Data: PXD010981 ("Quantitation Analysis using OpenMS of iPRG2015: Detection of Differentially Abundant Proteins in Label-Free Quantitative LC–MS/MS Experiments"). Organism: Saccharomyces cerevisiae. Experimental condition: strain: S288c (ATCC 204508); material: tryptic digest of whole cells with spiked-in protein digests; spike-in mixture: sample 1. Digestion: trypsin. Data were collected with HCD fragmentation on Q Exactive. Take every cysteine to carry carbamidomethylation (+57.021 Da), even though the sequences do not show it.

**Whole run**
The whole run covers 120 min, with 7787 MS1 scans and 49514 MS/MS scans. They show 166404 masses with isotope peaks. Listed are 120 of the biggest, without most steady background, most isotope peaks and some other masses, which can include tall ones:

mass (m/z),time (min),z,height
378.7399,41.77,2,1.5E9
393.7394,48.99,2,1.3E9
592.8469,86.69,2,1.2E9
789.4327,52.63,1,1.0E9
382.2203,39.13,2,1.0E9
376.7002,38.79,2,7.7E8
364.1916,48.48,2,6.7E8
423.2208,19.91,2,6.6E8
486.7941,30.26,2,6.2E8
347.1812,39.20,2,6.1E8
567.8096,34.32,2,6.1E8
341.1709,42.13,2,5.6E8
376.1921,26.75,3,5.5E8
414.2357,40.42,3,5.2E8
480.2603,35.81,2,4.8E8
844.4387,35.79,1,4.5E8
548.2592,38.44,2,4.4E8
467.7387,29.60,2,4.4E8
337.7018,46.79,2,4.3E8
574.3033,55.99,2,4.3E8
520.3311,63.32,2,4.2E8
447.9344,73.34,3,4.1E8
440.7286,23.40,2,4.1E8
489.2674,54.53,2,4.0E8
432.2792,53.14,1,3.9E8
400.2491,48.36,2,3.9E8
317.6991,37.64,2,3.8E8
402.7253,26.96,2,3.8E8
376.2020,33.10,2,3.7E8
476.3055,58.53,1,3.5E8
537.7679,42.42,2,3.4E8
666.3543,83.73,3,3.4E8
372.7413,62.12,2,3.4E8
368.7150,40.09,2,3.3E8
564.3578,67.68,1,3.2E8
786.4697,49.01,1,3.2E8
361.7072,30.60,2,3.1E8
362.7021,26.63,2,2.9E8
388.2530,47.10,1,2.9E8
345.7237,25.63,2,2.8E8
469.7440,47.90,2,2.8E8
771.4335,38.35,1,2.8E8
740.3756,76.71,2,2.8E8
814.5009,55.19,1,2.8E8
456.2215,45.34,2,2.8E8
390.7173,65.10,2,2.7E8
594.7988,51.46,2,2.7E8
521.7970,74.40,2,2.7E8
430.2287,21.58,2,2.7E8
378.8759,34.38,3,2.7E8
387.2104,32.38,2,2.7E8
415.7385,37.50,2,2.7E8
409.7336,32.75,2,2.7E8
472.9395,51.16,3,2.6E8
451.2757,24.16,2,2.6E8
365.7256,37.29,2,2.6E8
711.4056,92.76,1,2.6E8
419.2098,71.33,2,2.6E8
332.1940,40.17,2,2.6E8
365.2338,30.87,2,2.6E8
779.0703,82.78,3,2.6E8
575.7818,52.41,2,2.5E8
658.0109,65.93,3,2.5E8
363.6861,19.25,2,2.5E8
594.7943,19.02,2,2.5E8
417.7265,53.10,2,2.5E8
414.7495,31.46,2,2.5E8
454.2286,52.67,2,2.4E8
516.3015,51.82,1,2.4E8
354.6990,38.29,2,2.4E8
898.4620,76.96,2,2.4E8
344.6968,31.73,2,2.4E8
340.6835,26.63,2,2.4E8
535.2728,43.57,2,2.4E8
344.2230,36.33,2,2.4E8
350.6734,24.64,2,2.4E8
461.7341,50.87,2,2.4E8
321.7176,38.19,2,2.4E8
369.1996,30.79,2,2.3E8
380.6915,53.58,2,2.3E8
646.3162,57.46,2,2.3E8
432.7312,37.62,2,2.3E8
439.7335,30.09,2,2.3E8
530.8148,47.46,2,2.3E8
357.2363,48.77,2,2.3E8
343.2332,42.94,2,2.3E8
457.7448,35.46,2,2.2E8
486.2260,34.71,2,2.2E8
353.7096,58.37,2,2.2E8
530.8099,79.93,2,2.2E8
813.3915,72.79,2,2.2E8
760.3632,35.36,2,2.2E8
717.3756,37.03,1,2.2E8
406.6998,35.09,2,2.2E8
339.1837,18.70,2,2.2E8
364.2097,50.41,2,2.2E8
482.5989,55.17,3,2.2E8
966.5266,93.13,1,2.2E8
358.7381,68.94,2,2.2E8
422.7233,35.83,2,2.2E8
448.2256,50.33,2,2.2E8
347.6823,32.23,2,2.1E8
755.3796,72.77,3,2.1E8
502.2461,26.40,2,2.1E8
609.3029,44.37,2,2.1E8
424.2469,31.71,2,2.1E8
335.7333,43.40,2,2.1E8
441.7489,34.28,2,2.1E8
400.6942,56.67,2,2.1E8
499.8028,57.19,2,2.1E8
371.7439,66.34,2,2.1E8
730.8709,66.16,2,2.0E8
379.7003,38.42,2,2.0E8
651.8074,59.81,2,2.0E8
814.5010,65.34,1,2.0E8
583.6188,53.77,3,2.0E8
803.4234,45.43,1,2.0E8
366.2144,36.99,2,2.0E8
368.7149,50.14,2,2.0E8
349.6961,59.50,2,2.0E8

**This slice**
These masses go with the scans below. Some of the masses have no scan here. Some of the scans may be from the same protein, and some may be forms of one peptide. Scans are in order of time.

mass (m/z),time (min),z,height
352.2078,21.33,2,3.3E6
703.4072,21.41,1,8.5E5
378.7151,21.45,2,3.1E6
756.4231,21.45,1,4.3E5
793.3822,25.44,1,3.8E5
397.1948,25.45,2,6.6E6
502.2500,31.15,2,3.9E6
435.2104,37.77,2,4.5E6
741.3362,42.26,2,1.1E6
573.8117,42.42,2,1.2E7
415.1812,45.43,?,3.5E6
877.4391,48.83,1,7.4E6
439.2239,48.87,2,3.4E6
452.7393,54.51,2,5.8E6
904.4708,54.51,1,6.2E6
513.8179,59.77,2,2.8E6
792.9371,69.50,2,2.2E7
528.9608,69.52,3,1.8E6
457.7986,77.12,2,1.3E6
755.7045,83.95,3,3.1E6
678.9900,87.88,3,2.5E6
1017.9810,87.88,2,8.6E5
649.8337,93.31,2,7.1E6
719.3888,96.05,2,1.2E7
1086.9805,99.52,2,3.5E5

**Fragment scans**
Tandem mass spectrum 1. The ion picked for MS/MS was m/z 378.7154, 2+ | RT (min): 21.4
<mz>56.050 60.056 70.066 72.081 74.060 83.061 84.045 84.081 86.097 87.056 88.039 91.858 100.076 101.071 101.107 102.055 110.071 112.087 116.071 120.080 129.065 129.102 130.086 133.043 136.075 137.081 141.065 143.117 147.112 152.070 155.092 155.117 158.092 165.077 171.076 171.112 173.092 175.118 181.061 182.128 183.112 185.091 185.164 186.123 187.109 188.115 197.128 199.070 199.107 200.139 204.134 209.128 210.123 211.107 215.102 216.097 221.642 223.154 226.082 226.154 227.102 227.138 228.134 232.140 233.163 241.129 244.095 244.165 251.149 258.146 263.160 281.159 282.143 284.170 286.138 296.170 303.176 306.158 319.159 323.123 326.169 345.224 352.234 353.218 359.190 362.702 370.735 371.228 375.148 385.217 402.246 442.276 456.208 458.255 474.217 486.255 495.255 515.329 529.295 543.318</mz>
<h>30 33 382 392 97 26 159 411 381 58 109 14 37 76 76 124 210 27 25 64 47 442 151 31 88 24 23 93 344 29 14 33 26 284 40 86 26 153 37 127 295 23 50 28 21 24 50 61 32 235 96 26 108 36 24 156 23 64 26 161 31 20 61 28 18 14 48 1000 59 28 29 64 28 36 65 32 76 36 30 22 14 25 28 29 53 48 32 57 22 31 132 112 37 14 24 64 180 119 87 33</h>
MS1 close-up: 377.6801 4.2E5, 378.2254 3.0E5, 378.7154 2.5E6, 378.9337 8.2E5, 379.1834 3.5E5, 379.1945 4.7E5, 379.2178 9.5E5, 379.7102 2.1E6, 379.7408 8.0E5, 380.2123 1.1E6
Interpretation: QVAVDPK [confident, 99%]
Assignments:
- 147.112: y(1)
- 244.165: y(2)
- 359.190: y(3)
- 458.255: y(4)
- 529.295: y(5)
- 228.134: b(2)
- 129.102: y(1)-H2O
- 130.086: y(1)-NH3
- 226.154: y(2)-H2O
- 227.138: y(2)-NH3
- 210.123: b(2)-H2O
- 211.107: b(2)-NH3
- 281.159: b(3)-H2O
- 282.143: b(3)-NH3
- 495.255: b(5)-H2O
- 101.071: a(1)
- 200.139: a(2)
- 286.138: internal AVD
- 70.066: imm(P)
- 72.081: imm(V)
- 84.045: imm(Q-NH3)
- 84.081: imm(K-NH3)
- 88.039: imm(D)
- 101.107: imm(K)

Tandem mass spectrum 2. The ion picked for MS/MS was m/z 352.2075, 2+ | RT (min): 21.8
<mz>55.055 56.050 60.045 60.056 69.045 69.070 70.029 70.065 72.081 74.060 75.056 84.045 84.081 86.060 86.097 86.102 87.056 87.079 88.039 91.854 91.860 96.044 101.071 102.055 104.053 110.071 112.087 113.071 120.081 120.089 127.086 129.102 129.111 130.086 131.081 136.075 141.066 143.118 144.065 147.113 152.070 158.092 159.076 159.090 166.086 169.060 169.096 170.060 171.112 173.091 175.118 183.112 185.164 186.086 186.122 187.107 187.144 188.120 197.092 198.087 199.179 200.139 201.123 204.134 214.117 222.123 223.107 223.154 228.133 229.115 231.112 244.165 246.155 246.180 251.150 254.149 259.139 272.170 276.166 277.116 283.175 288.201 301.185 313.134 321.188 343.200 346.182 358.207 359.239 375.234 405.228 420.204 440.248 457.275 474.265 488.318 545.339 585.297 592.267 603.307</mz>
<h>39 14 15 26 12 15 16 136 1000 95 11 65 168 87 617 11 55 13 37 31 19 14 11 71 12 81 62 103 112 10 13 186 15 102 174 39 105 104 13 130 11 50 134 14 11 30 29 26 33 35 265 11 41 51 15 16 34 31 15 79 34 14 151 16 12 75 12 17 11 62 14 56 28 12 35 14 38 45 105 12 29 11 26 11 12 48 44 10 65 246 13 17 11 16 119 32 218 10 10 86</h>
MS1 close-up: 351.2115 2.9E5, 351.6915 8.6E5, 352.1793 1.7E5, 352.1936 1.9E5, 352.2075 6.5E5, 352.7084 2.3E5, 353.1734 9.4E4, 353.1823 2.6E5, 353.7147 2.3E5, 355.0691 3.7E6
Interpretation: GTGIVTR [confident, 99%]
Assignments:
- 175.118: y(1)
- 276.166: y(2)
- 375.234: y(3)
- 488.318: y(4)
- 545.339: y(5)
- 159.076: b(2)
- 158.092: y(1)-NH3
- 259.139: y(2)-NH3
- 358.207: y(3)-NH3
- 141.066: b(2)-H2O
- 198.087: b(3)-H2O
- 131.081: a(2)
- 343.200: p-H2O²⁺
- 143.118: internal GI-CO
- 171.112: internal GI
- 183.112: internal VT-H2O
- 201.123: internal VT
- 72.081: imm(V)
- 74.060: imm(T)
- 86.097: imm(L/I)
- 112.087: imm(R-NH3)
- 129.111: imm(R)

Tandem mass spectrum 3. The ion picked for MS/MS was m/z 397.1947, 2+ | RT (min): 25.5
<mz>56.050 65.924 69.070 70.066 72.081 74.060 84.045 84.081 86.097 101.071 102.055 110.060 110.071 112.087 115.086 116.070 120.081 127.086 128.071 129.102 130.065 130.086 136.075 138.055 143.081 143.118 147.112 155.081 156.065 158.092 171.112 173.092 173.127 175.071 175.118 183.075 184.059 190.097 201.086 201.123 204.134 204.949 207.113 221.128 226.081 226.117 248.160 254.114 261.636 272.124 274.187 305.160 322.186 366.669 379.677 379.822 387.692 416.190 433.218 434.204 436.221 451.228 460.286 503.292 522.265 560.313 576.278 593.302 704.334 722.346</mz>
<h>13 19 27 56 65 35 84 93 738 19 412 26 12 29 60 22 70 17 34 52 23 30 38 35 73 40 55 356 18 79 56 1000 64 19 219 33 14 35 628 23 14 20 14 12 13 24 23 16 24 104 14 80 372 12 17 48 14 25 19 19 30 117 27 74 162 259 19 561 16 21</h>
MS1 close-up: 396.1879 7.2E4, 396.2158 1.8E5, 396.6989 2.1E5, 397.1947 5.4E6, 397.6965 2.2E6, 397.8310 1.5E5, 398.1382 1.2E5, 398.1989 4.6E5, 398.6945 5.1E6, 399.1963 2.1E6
Interpretation: AEAAEFR [confident, 99%]
Assignments:
- 175.118: y(1)
- 322.186: y(2)
- 451.228: y(3)
- 522.265: y(4)
- 261.636: y(4)²⁺
- 593.302: y(5)
- 722.346: y(6)
- 201.086: b(2)
- 272.124: b(3)
- 158.092: y(1)-NH3
- 305.160: y(2)-NH3
- 433.218: y(3)-H2O
- 434.204: y(3)-NH3
- 576.278: y(5)-NH3
- 704.334: y(6)-H2O
- 183.075: b(2)-H2O
- 254.114: b(3)-H2O
- 173.092: a(2)
- 115.086: internal AA-CO
- 143.081: internal AA
- 84.045: imm(E-H2O)
- 102.055: imm(E)
- 112.087: imm(R-NH3)
- 120.081: imm(F)

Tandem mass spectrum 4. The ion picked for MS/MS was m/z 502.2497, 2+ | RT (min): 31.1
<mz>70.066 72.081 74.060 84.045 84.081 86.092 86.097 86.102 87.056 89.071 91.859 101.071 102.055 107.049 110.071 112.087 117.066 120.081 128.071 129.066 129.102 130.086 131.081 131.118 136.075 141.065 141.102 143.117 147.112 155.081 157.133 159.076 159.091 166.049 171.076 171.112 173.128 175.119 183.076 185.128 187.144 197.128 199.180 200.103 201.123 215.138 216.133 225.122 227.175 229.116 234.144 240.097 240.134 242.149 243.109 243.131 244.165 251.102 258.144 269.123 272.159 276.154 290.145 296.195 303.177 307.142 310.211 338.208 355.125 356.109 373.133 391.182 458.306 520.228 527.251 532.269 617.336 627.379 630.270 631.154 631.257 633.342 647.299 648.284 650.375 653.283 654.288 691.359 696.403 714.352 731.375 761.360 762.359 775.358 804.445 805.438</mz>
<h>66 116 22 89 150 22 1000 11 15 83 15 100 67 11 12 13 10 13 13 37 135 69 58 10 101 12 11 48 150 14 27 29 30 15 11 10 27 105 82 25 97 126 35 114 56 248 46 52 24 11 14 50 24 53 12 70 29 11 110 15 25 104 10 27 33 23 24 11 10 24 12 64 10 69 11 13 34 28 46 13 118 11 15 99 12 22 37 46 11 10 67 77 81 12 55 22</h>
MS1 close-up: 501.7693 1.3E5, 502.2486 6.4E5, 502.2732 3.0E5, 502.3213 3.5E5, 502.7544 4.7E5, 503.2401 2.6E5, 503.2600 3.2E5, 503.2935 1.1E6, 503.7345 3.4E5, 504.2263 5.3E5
Interpretation: ELIQEDEK [confident, 99%]
Assignments:
- 147.112: y(1)
- 276.154: y(2)
- 391.182: y(3)
- 520.228: y(4)
- 648.284: y(5)
- 761.360: y(6)
- 243.131: b(2)
- 129.102: y(1)-H2O
- 130.086: y(1)-NH3
- 258.144: y(2)-H2O
- 630.270: y(5)-H2O
- 631.257: y(5)-NH3
- 225.122: b(2)-H2O
- 338.208: b(3)-H2O
- 102.055: a(1)
- 215.138: a(2)
- 199.180: internal LI-CO
- 227.175: internal LI
- 242.149: internal IQ
- 355.125: internal QED-H2O
- 373.133: internal QED
- 84.045: imm(E-H2O)
- 84.081: imm(K-NH3)
- 86.097: imm(L/I)
- 101.071: imm(Q)

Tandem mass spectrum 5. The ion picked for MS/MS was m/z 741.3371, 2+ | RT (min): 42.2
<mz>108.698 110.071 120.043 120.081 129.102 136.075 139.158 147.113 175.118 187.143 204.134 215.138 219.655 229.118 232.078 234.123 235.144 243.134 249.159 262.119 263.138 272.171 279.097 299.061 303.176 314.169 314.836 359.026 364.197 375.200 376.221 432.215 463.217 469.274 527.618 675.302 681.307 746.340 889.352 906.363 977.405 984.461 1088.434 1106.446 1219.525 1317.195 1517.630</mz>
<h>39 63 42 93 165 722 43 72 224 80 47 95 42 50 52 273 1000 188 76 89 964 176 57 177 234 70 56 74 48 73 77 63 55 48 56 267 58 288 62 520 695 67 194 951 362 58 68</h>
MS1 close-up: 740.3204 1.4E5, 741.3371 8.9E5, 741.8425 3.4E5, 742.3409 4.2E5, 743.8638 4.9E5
Interpretation: VYIEACANEEQR [confident, 99%]
Assignments:
- 175.118: y(1)
- 303.176: y(2)
- 432.215: y(3)
- 675.302: y(5)
- 746.340: y(6)
- 906.363: y(7)
- 977.405: y(8)
- 1106.446: y(9)
- 1219.525: y(10)
- 263.138: b(2)
- 376.221: b(3)
- 889.352: y(7)-NH3
- 1088.434: y(9)-H2O
- 235.144: a(2)
- 215.138: internal IE-CO
- 243.134: internal IE
- 314.169: internal IEA
- 136.075: imm(Y)

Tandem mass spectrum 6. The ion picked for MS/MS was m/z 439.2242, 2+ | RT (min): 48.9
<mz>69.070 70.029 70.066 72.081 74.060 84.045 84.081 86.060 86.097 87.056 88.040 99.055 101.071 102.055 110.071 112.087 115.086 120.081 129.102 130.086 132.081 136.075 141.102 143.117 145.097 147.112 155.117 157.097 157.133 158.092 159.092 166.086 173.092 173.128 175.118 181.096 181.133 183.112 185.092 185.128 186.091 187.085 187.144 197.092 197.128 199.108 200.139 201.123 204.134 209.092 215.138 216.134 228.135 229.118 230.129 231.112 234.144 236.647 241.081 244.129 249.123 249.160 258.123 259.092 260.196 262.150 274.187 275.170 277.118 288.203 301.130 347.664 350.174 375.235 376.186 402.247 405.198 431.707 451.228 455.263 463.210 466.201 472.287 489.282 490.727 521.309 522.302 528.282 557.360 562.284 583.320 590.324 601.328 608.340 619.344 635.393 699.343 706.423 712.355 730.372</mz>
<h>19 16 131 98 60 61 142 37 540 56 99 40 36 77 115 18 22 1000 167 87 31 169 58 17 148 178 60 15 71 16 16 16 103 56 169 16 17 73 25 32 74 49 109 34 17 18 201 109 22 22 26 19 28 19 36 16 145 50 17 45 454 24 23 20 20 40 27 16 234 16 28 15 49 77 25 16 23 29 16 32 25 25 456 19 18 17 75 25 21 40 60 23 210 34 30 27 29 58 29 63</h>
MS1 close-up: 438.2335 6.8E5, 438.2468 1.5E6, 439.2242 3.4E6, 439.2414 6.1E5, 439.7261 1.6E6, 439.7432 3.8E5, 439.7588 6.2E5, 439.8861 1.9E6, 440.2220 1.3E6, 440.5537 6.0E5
Interpretation: FEEPSLR [confident, 99%]
Assignments:
- 175.118: y(1)
- 288.203: y(2)
- 375.235: y(3)
- 472.287: y(4)
- 236.647: y(4)²⁺
- 601.328: y(5)
- 730.372: y(6)
- 277.118: b(2)
- 158.092: y(1)-NH3
- 455.263: y(4)-NH3
- 228.135: y(4)-NH3²⁺
- 583.320: y(5)-H2O
- 712.355: y(6)-H2O
- 249.123: a(2)
- 157.097: internal PS-CO
- 173.128: internal SL-CO
- 183.112: internal SL-H2O
- 185.092: internal PS
- 201.123: internal SL
- 241.081: internal EE-H2O
- 259.092: internal EE
- 70.066: imm(P)
- 84.045: imm(E-H2O)
- 86.097: imm(L/I)
- 102.055: imm(E)
- 112.087: imm(R-NH3)
- 120.081: imm(F)

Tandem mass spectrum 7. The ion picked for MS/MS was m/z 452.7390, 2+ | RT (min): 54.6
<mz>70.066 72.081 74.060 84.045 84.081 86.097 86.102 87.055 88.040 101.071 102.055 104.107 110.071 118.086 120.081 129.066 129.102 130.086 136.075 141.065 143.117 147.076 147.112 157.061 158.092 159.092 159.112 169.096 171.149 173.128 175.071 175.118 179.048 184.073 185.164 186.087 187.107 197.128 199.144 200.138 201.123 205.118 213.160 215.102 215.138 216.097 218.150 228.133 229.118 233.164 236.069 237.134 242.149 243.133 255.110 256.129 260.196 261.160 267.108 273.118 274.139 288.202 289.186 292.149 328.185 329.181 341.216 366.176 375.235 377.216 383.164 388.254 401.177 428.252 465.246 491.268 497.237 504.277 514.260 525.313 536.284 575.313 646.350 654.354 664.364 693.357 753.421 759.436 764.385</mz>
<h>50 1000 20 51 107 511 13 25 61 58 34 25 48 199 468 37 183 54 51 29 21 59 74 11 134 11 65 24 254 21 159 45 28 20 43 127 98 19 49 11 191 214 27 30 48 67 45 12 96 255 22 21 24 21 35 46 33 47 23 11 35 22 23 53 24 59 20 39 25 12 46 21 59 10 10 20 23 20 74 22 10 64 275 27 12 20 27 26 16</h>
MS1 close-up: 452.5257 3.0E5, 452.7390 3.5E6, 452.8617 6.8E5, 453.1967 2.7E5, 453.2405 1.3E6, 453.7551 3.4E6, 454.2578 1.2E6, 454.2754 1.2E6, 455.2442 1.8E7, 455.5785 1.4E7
Interpretation: NASQIVSSV [confident, 99%]
Assignments:
- 118.086: y(1)
- 205.118: y(2)
- 292.149: y(3)
- 186.087: b(2)
- 273.118: b(3)
- 401.177: b(4)
- 514.260: b(5)
- 187.107: y(2)-H2O
- 274.139: y(3)-H2O
- 255.110: b(3)-H2O
- 383.164: b(4)-H2O
- 497.237: b(5)-NH3
- 87.055: a(1)
- 158.092: a(2)
- 329.181: internal SQI
- 341.216: internal QIV
- 428.252: internal SQIV
- 72.081: imm(V)
- 84.045: imm(Q-NH3)
- 86.097: imm(L/I)
- 101.071: imm(Q)

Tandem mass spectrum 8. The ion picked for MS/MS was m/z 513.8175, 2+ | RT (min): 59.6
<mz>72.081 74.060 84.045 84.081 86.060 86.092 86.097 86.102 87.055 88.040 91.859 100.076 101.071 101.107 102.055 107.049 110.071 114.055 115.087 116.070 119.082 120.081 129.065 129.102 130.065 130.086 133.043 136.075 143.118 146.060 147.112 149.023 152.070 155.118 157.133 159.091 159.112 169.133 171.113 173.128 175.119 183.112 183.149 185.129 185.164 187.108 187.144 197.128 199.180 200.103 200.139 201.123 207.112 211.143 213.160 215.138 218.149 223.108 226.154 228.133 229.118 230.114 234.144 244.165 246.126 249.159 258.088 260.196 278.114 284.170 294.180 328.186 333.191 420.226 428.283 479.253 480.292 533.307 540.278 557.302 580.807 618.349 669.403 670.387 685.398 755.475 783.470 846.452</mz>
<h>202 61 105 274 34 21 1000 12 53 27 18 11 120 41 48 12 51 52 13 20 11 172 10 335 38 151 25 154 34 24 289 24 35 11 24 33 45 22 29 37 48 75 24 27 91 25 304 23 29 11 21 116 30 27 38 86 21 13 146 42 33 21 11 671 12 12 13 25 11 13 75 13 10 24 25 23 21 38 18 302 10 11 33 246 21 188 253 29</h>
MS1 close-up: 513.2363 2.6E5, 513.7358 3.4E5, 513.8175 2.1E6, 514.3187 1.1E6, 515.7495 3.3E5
Interpretation: RTIADIIPK [fairly confident, 95%]
Assignments:
- 147.112: y(1)
- 244.165: y(2)
- 557.302: b(5)
- 670.387: b(6)
- 783.470: b(7)
- 129.102: y(1)-H2O
- 130.086: y(1)-NH3
- 226.154: y(2)-H2O
- 540.278: b(5)-NH3
- 755.475: a(7)
- 157.133: internal IA-CO
- 183.149: internal IP-CO
- 185.129: internal IA
- 187.144: internal TI-CO
- 197.128: internal TI-H2O
- 201.123: internal DI-CO
- 211.143: internal IP
- 215.138: internal TI
- 229.118: internal DI
- 74.060: imm(T)
- 84.081: imm(K-NH3)
- 86.097: imm(L/I)
- 88.040: imm(D)
- 101.107: imm(K)

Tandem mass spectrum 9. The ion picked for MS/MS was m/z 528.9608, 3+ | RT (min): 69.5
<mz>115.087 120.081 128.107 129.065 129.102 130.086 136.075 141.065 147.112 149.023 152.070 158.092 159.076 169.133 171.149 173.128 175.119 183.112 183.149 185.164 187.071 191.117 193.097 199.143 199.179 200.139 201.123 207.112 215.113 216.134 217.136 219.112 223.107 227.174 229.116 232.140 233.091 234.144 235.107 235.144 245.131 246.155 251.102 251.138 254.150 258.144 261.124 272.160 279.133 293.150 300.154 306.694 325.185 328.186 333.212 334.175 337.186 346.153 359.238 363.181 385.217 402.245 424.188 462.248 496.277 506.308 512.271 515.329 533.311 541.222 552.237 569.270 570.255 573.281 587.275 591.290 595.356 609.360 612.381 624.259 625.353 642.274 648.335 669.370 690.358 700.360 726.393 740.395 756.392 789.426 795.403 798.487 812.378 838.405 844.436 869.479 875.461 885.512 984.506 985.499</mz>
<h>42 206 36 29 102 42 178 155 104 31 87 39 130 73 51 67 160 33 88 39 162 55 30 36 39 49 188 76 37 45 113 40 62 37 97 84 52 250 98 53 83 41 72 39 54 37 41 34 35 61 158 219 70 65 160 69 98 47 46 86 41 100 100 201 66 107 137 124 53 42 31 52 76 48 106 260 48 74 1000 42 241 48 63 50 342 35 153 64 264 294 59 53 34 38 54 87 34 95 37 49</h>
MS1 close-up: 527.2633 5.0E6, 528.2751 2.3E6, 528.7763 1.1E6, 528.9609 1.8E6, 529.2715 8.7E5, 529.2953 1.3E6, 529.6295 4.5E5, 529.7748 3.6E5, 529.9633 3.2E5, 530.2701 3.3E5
Interpretation: VTGANSGISSVPINLR [confident, 99%]
Assignments:
- 175.119: y(1)
- 402.245: y(3)
- 515.329: y(4)
- 612.381: y(5)
- 306.694: y(5)²⁺
- 798.487: y(7)
- 885.512: y(8)
- 201.123: b(2)
- 258.144: b(3)
- 587.275: b(7)
- 700.360: b(8)
- 158.092: y(1)-NH3
- 385.217: y(3)-NH3
- 595.356: y(5)-NH3
- 183.112: b(2)-H2O
- 569.270: b(7)-H2O
- 570.255: b(7)-NH3
- 173.128: a(2)
- 325.185: internal PIN

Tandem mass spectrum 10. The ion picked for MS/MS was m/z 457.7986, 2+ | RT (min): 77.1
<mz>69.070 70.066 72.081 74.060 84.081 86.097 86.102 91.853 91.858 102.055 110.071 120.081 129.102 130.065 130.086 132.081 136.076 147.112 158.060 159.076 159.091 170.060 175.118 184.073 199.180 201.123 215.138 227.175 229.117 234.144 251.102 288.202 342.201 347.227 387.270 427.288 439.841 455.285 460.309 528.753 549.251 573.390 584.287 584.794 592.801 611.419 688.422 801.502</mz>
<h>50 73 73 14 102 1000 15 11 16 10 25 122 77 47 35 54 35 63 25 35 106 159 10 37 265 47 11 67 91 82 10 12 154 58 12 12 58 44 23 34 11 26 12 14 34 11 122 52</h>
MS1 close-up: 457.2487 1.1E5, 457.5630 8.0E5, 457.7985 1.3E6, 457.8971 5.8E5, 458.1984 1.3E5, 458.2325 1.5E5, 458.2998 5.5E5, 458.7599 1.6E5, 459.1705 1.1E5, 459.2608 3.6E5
Interpretation: ILDLIISK [confident, 99%]
Assignments:
- 147.112: y(1)
- 234.144: y(2)
- 347.227: y(3)
- 460.309: y(4)
- 573.390: y(5)
- 688.422: y(6)
- 801.502: y(7)
- 227.175: b(2)
- 342.201: b(3)
- 455.285: b(4)
- 129.102: y(1)-H2O
- 130.086: y(1)-NH3
- 199.180: a(2)
- 427.288: a(4)
- 201.123: internal IS
- 229.117: internal LD
- 84.081: imm(K-NH3)
- 86.097: imm(L/I)

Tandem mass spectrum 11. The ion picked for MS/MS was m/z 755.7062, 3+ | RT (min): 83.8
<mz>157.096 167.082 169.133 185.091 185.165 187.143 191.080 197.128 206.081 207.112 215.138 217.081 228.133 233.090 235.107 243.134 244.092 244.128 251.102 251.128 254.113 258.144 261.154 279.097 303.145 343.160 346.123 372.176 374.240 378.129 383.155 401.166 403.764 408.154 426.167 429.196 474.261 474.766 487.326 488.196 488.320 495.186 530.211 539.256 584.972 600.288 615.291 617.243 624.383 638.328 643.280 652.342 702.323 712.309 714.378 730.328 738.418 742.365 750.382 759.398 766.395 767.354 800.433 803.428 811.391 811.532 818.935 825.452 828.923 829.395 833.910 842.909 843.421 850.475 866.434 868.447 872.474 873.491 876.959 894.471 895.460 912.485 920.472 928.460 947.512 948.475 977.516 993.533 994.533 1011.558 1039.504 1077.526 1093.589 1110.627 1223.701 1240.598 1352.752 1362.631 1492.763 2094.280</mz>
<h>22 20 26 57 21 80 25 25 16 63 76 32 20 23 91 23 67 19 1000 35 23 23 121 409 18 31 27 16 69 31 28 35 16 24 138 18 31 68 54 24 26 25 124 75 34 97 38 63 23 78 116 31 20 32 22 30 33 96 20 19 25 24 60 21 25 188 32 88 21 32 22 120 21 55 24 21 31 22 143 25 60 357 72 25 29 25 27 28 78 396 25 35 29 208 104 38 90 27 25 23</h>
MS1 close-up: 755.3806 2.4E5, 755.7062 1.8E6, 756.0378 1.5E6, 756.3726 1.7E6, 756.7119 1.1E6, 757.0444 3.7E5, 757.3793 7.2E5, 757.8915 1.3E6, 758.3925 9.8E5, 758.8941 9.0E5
Interpretation: DYFSPSSEELVVSSNHLLNK [confident, 99%]
Assignments:
- 261.154: y(2)
- 374.240: y(3)
- 487.326: y(4)
- 624.383: y(5)
- 738.418: y(6)
- 825.452: y(7)
- 912.485: y(8)
- 1011.558: y(9)
- 1110.627: y(10)
- 1223.701: y(11)
- 1352.752: y(12)
- 876.959: y(16)²⁺
- 920.472: y(17)²⁺
- 279.097: b(2)
- 426.167: b(3)
- 244.128: y(2)-NH3
- 894.471: y(8)-H2O
- 895.460: y(8)-NH3
- 993.533: y(9)-H2O
- 994.533: y(9)-NH3
- 1093.589: y(10)-NH3
- 868.447: y(16)-NH3²⁺
- 408.154: b(3)-H2O
- 495.186: b(4)-H2O
- 251.102: a(2)
- 157.096: internal SP-CO
- 167.082: internal SP-H2O
- 185.091: internal SP
- 207.112: internal FS-CO
- 215.138: internal EL-CO
- 217.081: internal SE
- 228.133: internal LN
- 235.107: internal FS
- 243.134: internal EL
- 346.123: internal SEE
- 372.176: internal EEL
- 401.166: internal PSSE
- 530.211: internal PSSEE

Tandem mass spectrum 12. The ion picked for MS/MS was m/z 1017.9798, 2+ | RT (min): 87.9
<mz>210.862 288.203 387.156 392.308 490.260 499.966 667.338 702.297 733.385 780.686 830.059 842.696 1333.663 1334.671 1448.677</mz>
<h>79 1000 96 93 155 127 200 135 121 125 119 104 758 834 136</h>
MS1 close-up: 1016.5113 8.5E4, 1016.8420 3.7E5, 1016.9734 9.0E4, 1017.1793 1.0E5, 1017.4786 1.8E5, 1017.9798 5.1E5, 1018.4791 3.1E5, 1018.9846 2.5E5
Interpretation: N[+0.9840]GVDSLDPFDQIKDSDIR [fairly confident, 90%]
Assignments:
- 288.203: y(2)
- 490.260: y(4)
- 733.385: y(6)
- 1333.663: y(11)
- 667.338: y(11)²⁺
- 1448.677: y(12)
- 387.156: b(4)
- 702.297: b(7)
- 1334.671: y(11)+i

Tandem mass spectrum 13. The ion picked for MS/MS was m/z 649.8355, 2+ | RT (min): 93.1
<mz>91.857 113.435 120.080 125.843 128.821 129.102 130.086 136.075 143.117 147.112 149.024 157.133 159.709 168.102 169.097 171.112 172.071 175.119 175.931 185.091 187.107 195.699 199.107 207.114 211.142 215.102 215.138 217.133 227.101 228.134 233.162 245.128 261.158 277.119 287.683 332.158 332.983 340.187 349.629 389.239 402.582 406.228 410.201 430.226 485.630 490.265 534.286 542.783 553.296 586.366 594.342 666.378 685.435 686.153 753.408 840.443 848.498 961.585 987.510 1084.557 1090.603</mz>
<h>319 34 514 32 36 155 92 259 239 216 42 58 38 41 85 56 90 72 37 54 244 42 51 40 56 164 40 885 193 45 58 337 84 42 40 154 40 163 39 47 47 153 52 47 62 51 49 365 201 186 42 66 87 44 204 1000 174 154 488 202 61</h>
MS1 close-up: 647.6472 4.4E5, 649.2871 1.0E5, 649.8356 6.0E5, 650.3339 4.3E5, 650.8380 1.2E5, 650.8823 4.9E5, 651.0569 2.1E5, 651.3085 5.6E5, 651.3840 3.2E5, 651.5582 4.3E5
Interpretation: VDPFSSLFSTAK [confident, 99%]
Assignments:
- 147.112: y(1)
- 406.228: y(4)
- 553.296: y(5)
- 666.378: y(6)
- 753.408: y(7)
- 840.443: y(8)
- 987.510: y(9)
- 1084.557: y(10)
- 542.783: y(10)²⁺
- 215.102: b(2)
- 129.102: y(1)-H2O
- 130.086: y(1)-NH3
- 187.107: a(2)
- 217.133: internal PF-CO
- 233.162: internal LF-CO
- 245.128: internal PF
- 261.158: internal LF
- 332.158: internal PFS
- 120.080: imm(F)

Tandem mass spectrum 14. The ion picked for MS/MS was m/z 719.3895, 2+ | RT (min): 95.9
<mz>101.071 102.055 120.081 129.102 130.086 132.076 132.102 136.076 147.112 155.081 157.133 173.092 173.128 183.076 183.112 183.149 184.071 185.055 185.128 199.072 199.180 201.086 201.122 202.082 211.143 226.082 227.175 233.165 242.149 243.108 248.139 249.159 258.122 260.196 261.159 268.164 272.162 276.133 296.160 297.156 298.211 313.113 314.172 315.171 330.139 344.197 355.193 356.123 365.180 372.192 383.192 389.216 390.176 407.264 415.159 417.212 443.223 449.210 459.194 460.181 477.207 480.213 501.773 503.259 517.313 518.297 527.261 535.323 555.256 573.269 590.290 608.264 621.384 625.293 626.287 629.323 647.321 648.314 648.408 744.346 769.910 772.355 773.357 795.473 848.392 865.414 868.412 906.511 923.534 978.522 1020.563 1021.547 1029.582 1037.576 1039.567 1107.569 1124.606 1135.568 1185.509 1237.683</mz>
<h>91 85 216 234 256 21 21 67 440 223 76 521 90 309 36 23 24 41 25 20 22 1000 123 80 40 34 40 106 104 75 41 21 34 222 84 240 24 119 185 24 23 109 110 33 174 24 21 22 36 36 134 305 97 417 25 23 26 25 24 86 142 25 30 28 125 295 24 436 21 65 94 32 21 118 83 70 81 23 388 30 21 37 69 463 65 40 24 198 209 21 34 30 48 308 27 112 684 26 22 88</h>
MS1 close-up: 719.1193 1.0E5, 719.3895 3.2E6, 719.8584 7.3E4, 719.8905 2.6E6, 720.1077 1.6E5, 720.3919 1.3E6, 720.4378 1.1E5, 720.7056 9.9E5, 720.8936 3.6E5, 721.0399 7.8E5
Interpretation: EAISNQFIQFLK [confident, 99%]
Assignments:
- 147.112: y(1)
- 260.196: y(2)
- 407.264: y(3)
- 535.323: y(4)
- 648.408: y(5)
- 795.473: y(6)
- 923.534: y(7)
- 1037.576: y(8)
- 1124.606: y(9)
- 1237.683: y(10)
- 201.086: b(2)
- 314.172: b(3)
- 129.102: y(1)-H2O
- 130.086: y(1)-NH3
- 517.313: y(4)-H2O
- 518.297: y(4)-NH3
- 906.511: y(7)-NH3
- 183.076: b(2)-H2O
- 296.160: b(3)-H2O
- 383.192: b(4)-H2O
- 625.293: b(6)-H2O
- 772.355: b(7)-H2O
- 102.055: a(1)
- 173.092: a(2)
- 157.133: internal AI-CO
- 173.128: internal IS-CO
- 183.112: internal IS-H2O
- 184.071: internal SN-H2O
- 185.128: internal AI
- 201.122: internal IS
- 202.082: internal SN
- 233.165: internal FI-CO
- 242.149: internal IQ
- 243.108: internal NQ
- 248.139: internal QF-CO
- 261.159: internal FI
- 272.162: internal AIS
- 276.133: internal QF
- 330.139: internal SNQ
- 389.216: internal QFI
- 390.176: internal NQF
- 443.223: internal ISNQ
- 477.207: internal SNQF
- 503.259: internal NQFI
- 101.071: imm(Q)
- 120.081: imm(F)

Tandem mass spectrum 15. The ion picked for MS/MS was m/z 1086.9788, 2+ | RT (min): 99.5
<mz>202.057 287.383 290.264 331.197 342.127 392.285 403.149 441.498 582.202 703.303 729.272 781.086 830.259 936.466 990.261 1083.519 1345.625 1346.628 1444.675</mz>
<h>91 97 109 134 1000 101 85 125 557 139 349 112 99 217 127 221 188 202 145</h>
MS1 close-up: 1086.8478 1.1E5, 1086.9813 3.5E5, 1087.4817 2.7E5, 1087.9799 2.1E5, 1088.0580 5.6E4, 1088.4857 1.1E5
Interpretation: [-17.0265]-QEPEDFVDFFSSESSKPSK [fairly confident, 90%]
Assignments:
- 331.197: y(3)
- 936.466: y(9)
- 1083.519: y(10)
- 1345.625: y(12)
- 1444.675: y(13)
- 582.202: b(5)
- 729.272: b(6)
- 342.127: internal PED
- 1346.628: y(12)+i

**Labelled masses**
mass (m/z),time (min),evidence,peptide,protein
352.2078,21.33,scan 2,GTGIVTR,VPS1 (or a close relative)
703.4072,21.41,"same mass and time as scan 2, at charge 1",GTGIVTR,VPS1 (or a close relative)
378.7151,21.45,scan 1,QVAVDPK,VPS1
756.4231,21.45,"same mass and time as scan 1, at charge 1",QVAVDPK,VPS1
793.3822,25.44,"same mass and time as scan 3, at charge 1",AEAAEFR,SCL1
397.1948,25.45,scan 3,AEAAEFR,SCL1
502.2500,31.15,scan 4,ELIQEDEK,ENT3
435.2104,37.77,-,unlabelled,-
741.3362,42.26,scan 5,VYIEACANEEQR,PRM15
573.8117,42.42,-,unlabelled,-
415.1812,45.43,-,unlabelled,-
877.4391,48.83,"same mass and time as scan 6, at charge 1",FEEPSLR,VPS1
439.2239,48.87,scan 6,FEEPSLR,VPS1
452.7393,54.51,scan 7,NASQIVSSV,VPS1
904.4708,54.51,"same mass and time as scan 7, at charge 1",NASQIVSSV,VPS1
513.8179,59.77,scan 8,RTIADIIPK,VPS1
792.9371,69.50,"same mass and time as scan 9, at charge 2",VTGANSGISSVPINLR,VPS1
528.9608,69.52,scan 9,VTGANSGISSVPINLR,VPS1
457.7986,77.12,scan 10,ILDLIISK,UTP6
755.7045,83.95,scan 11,DYFSPSSEELVVSSNHLLNK,WBP1
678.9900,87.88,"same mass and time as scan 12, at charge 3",N[+0.9840]GVDSLDPFDQIKDSDIR,VPS1
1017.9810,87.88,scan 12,N[+0.9840]GVDSLDPFDQIKDSDIR,VPS1
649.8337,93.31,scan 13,VDPFSSLFSTAK,ENT3
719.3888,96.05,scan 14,EAISNQFIQFLK,VPS1
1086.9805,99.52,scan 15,[-17.0265]-QEPEDFVDFFSSESSKPSK,ENT3

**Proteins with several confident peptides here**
- Scans 1, 2, 6, 7, 8, 9, 12 and 14: 8 peptides of Vacuolar protein sorting-associated protein 1 (VPS1, P21576). These scans cover residues 58-64, 150-165, 411-428, 459-465, 495-506, 552-558, 634-642 and 696-704 of its 704 residues. 1 of the peptides could also come from a close relative.
- Scans 4, 13 and 15: 3 peptides of Epsin-3 (ENT3, P47160). These scans cover residues 234-260 and 329-340 of its 408 residues.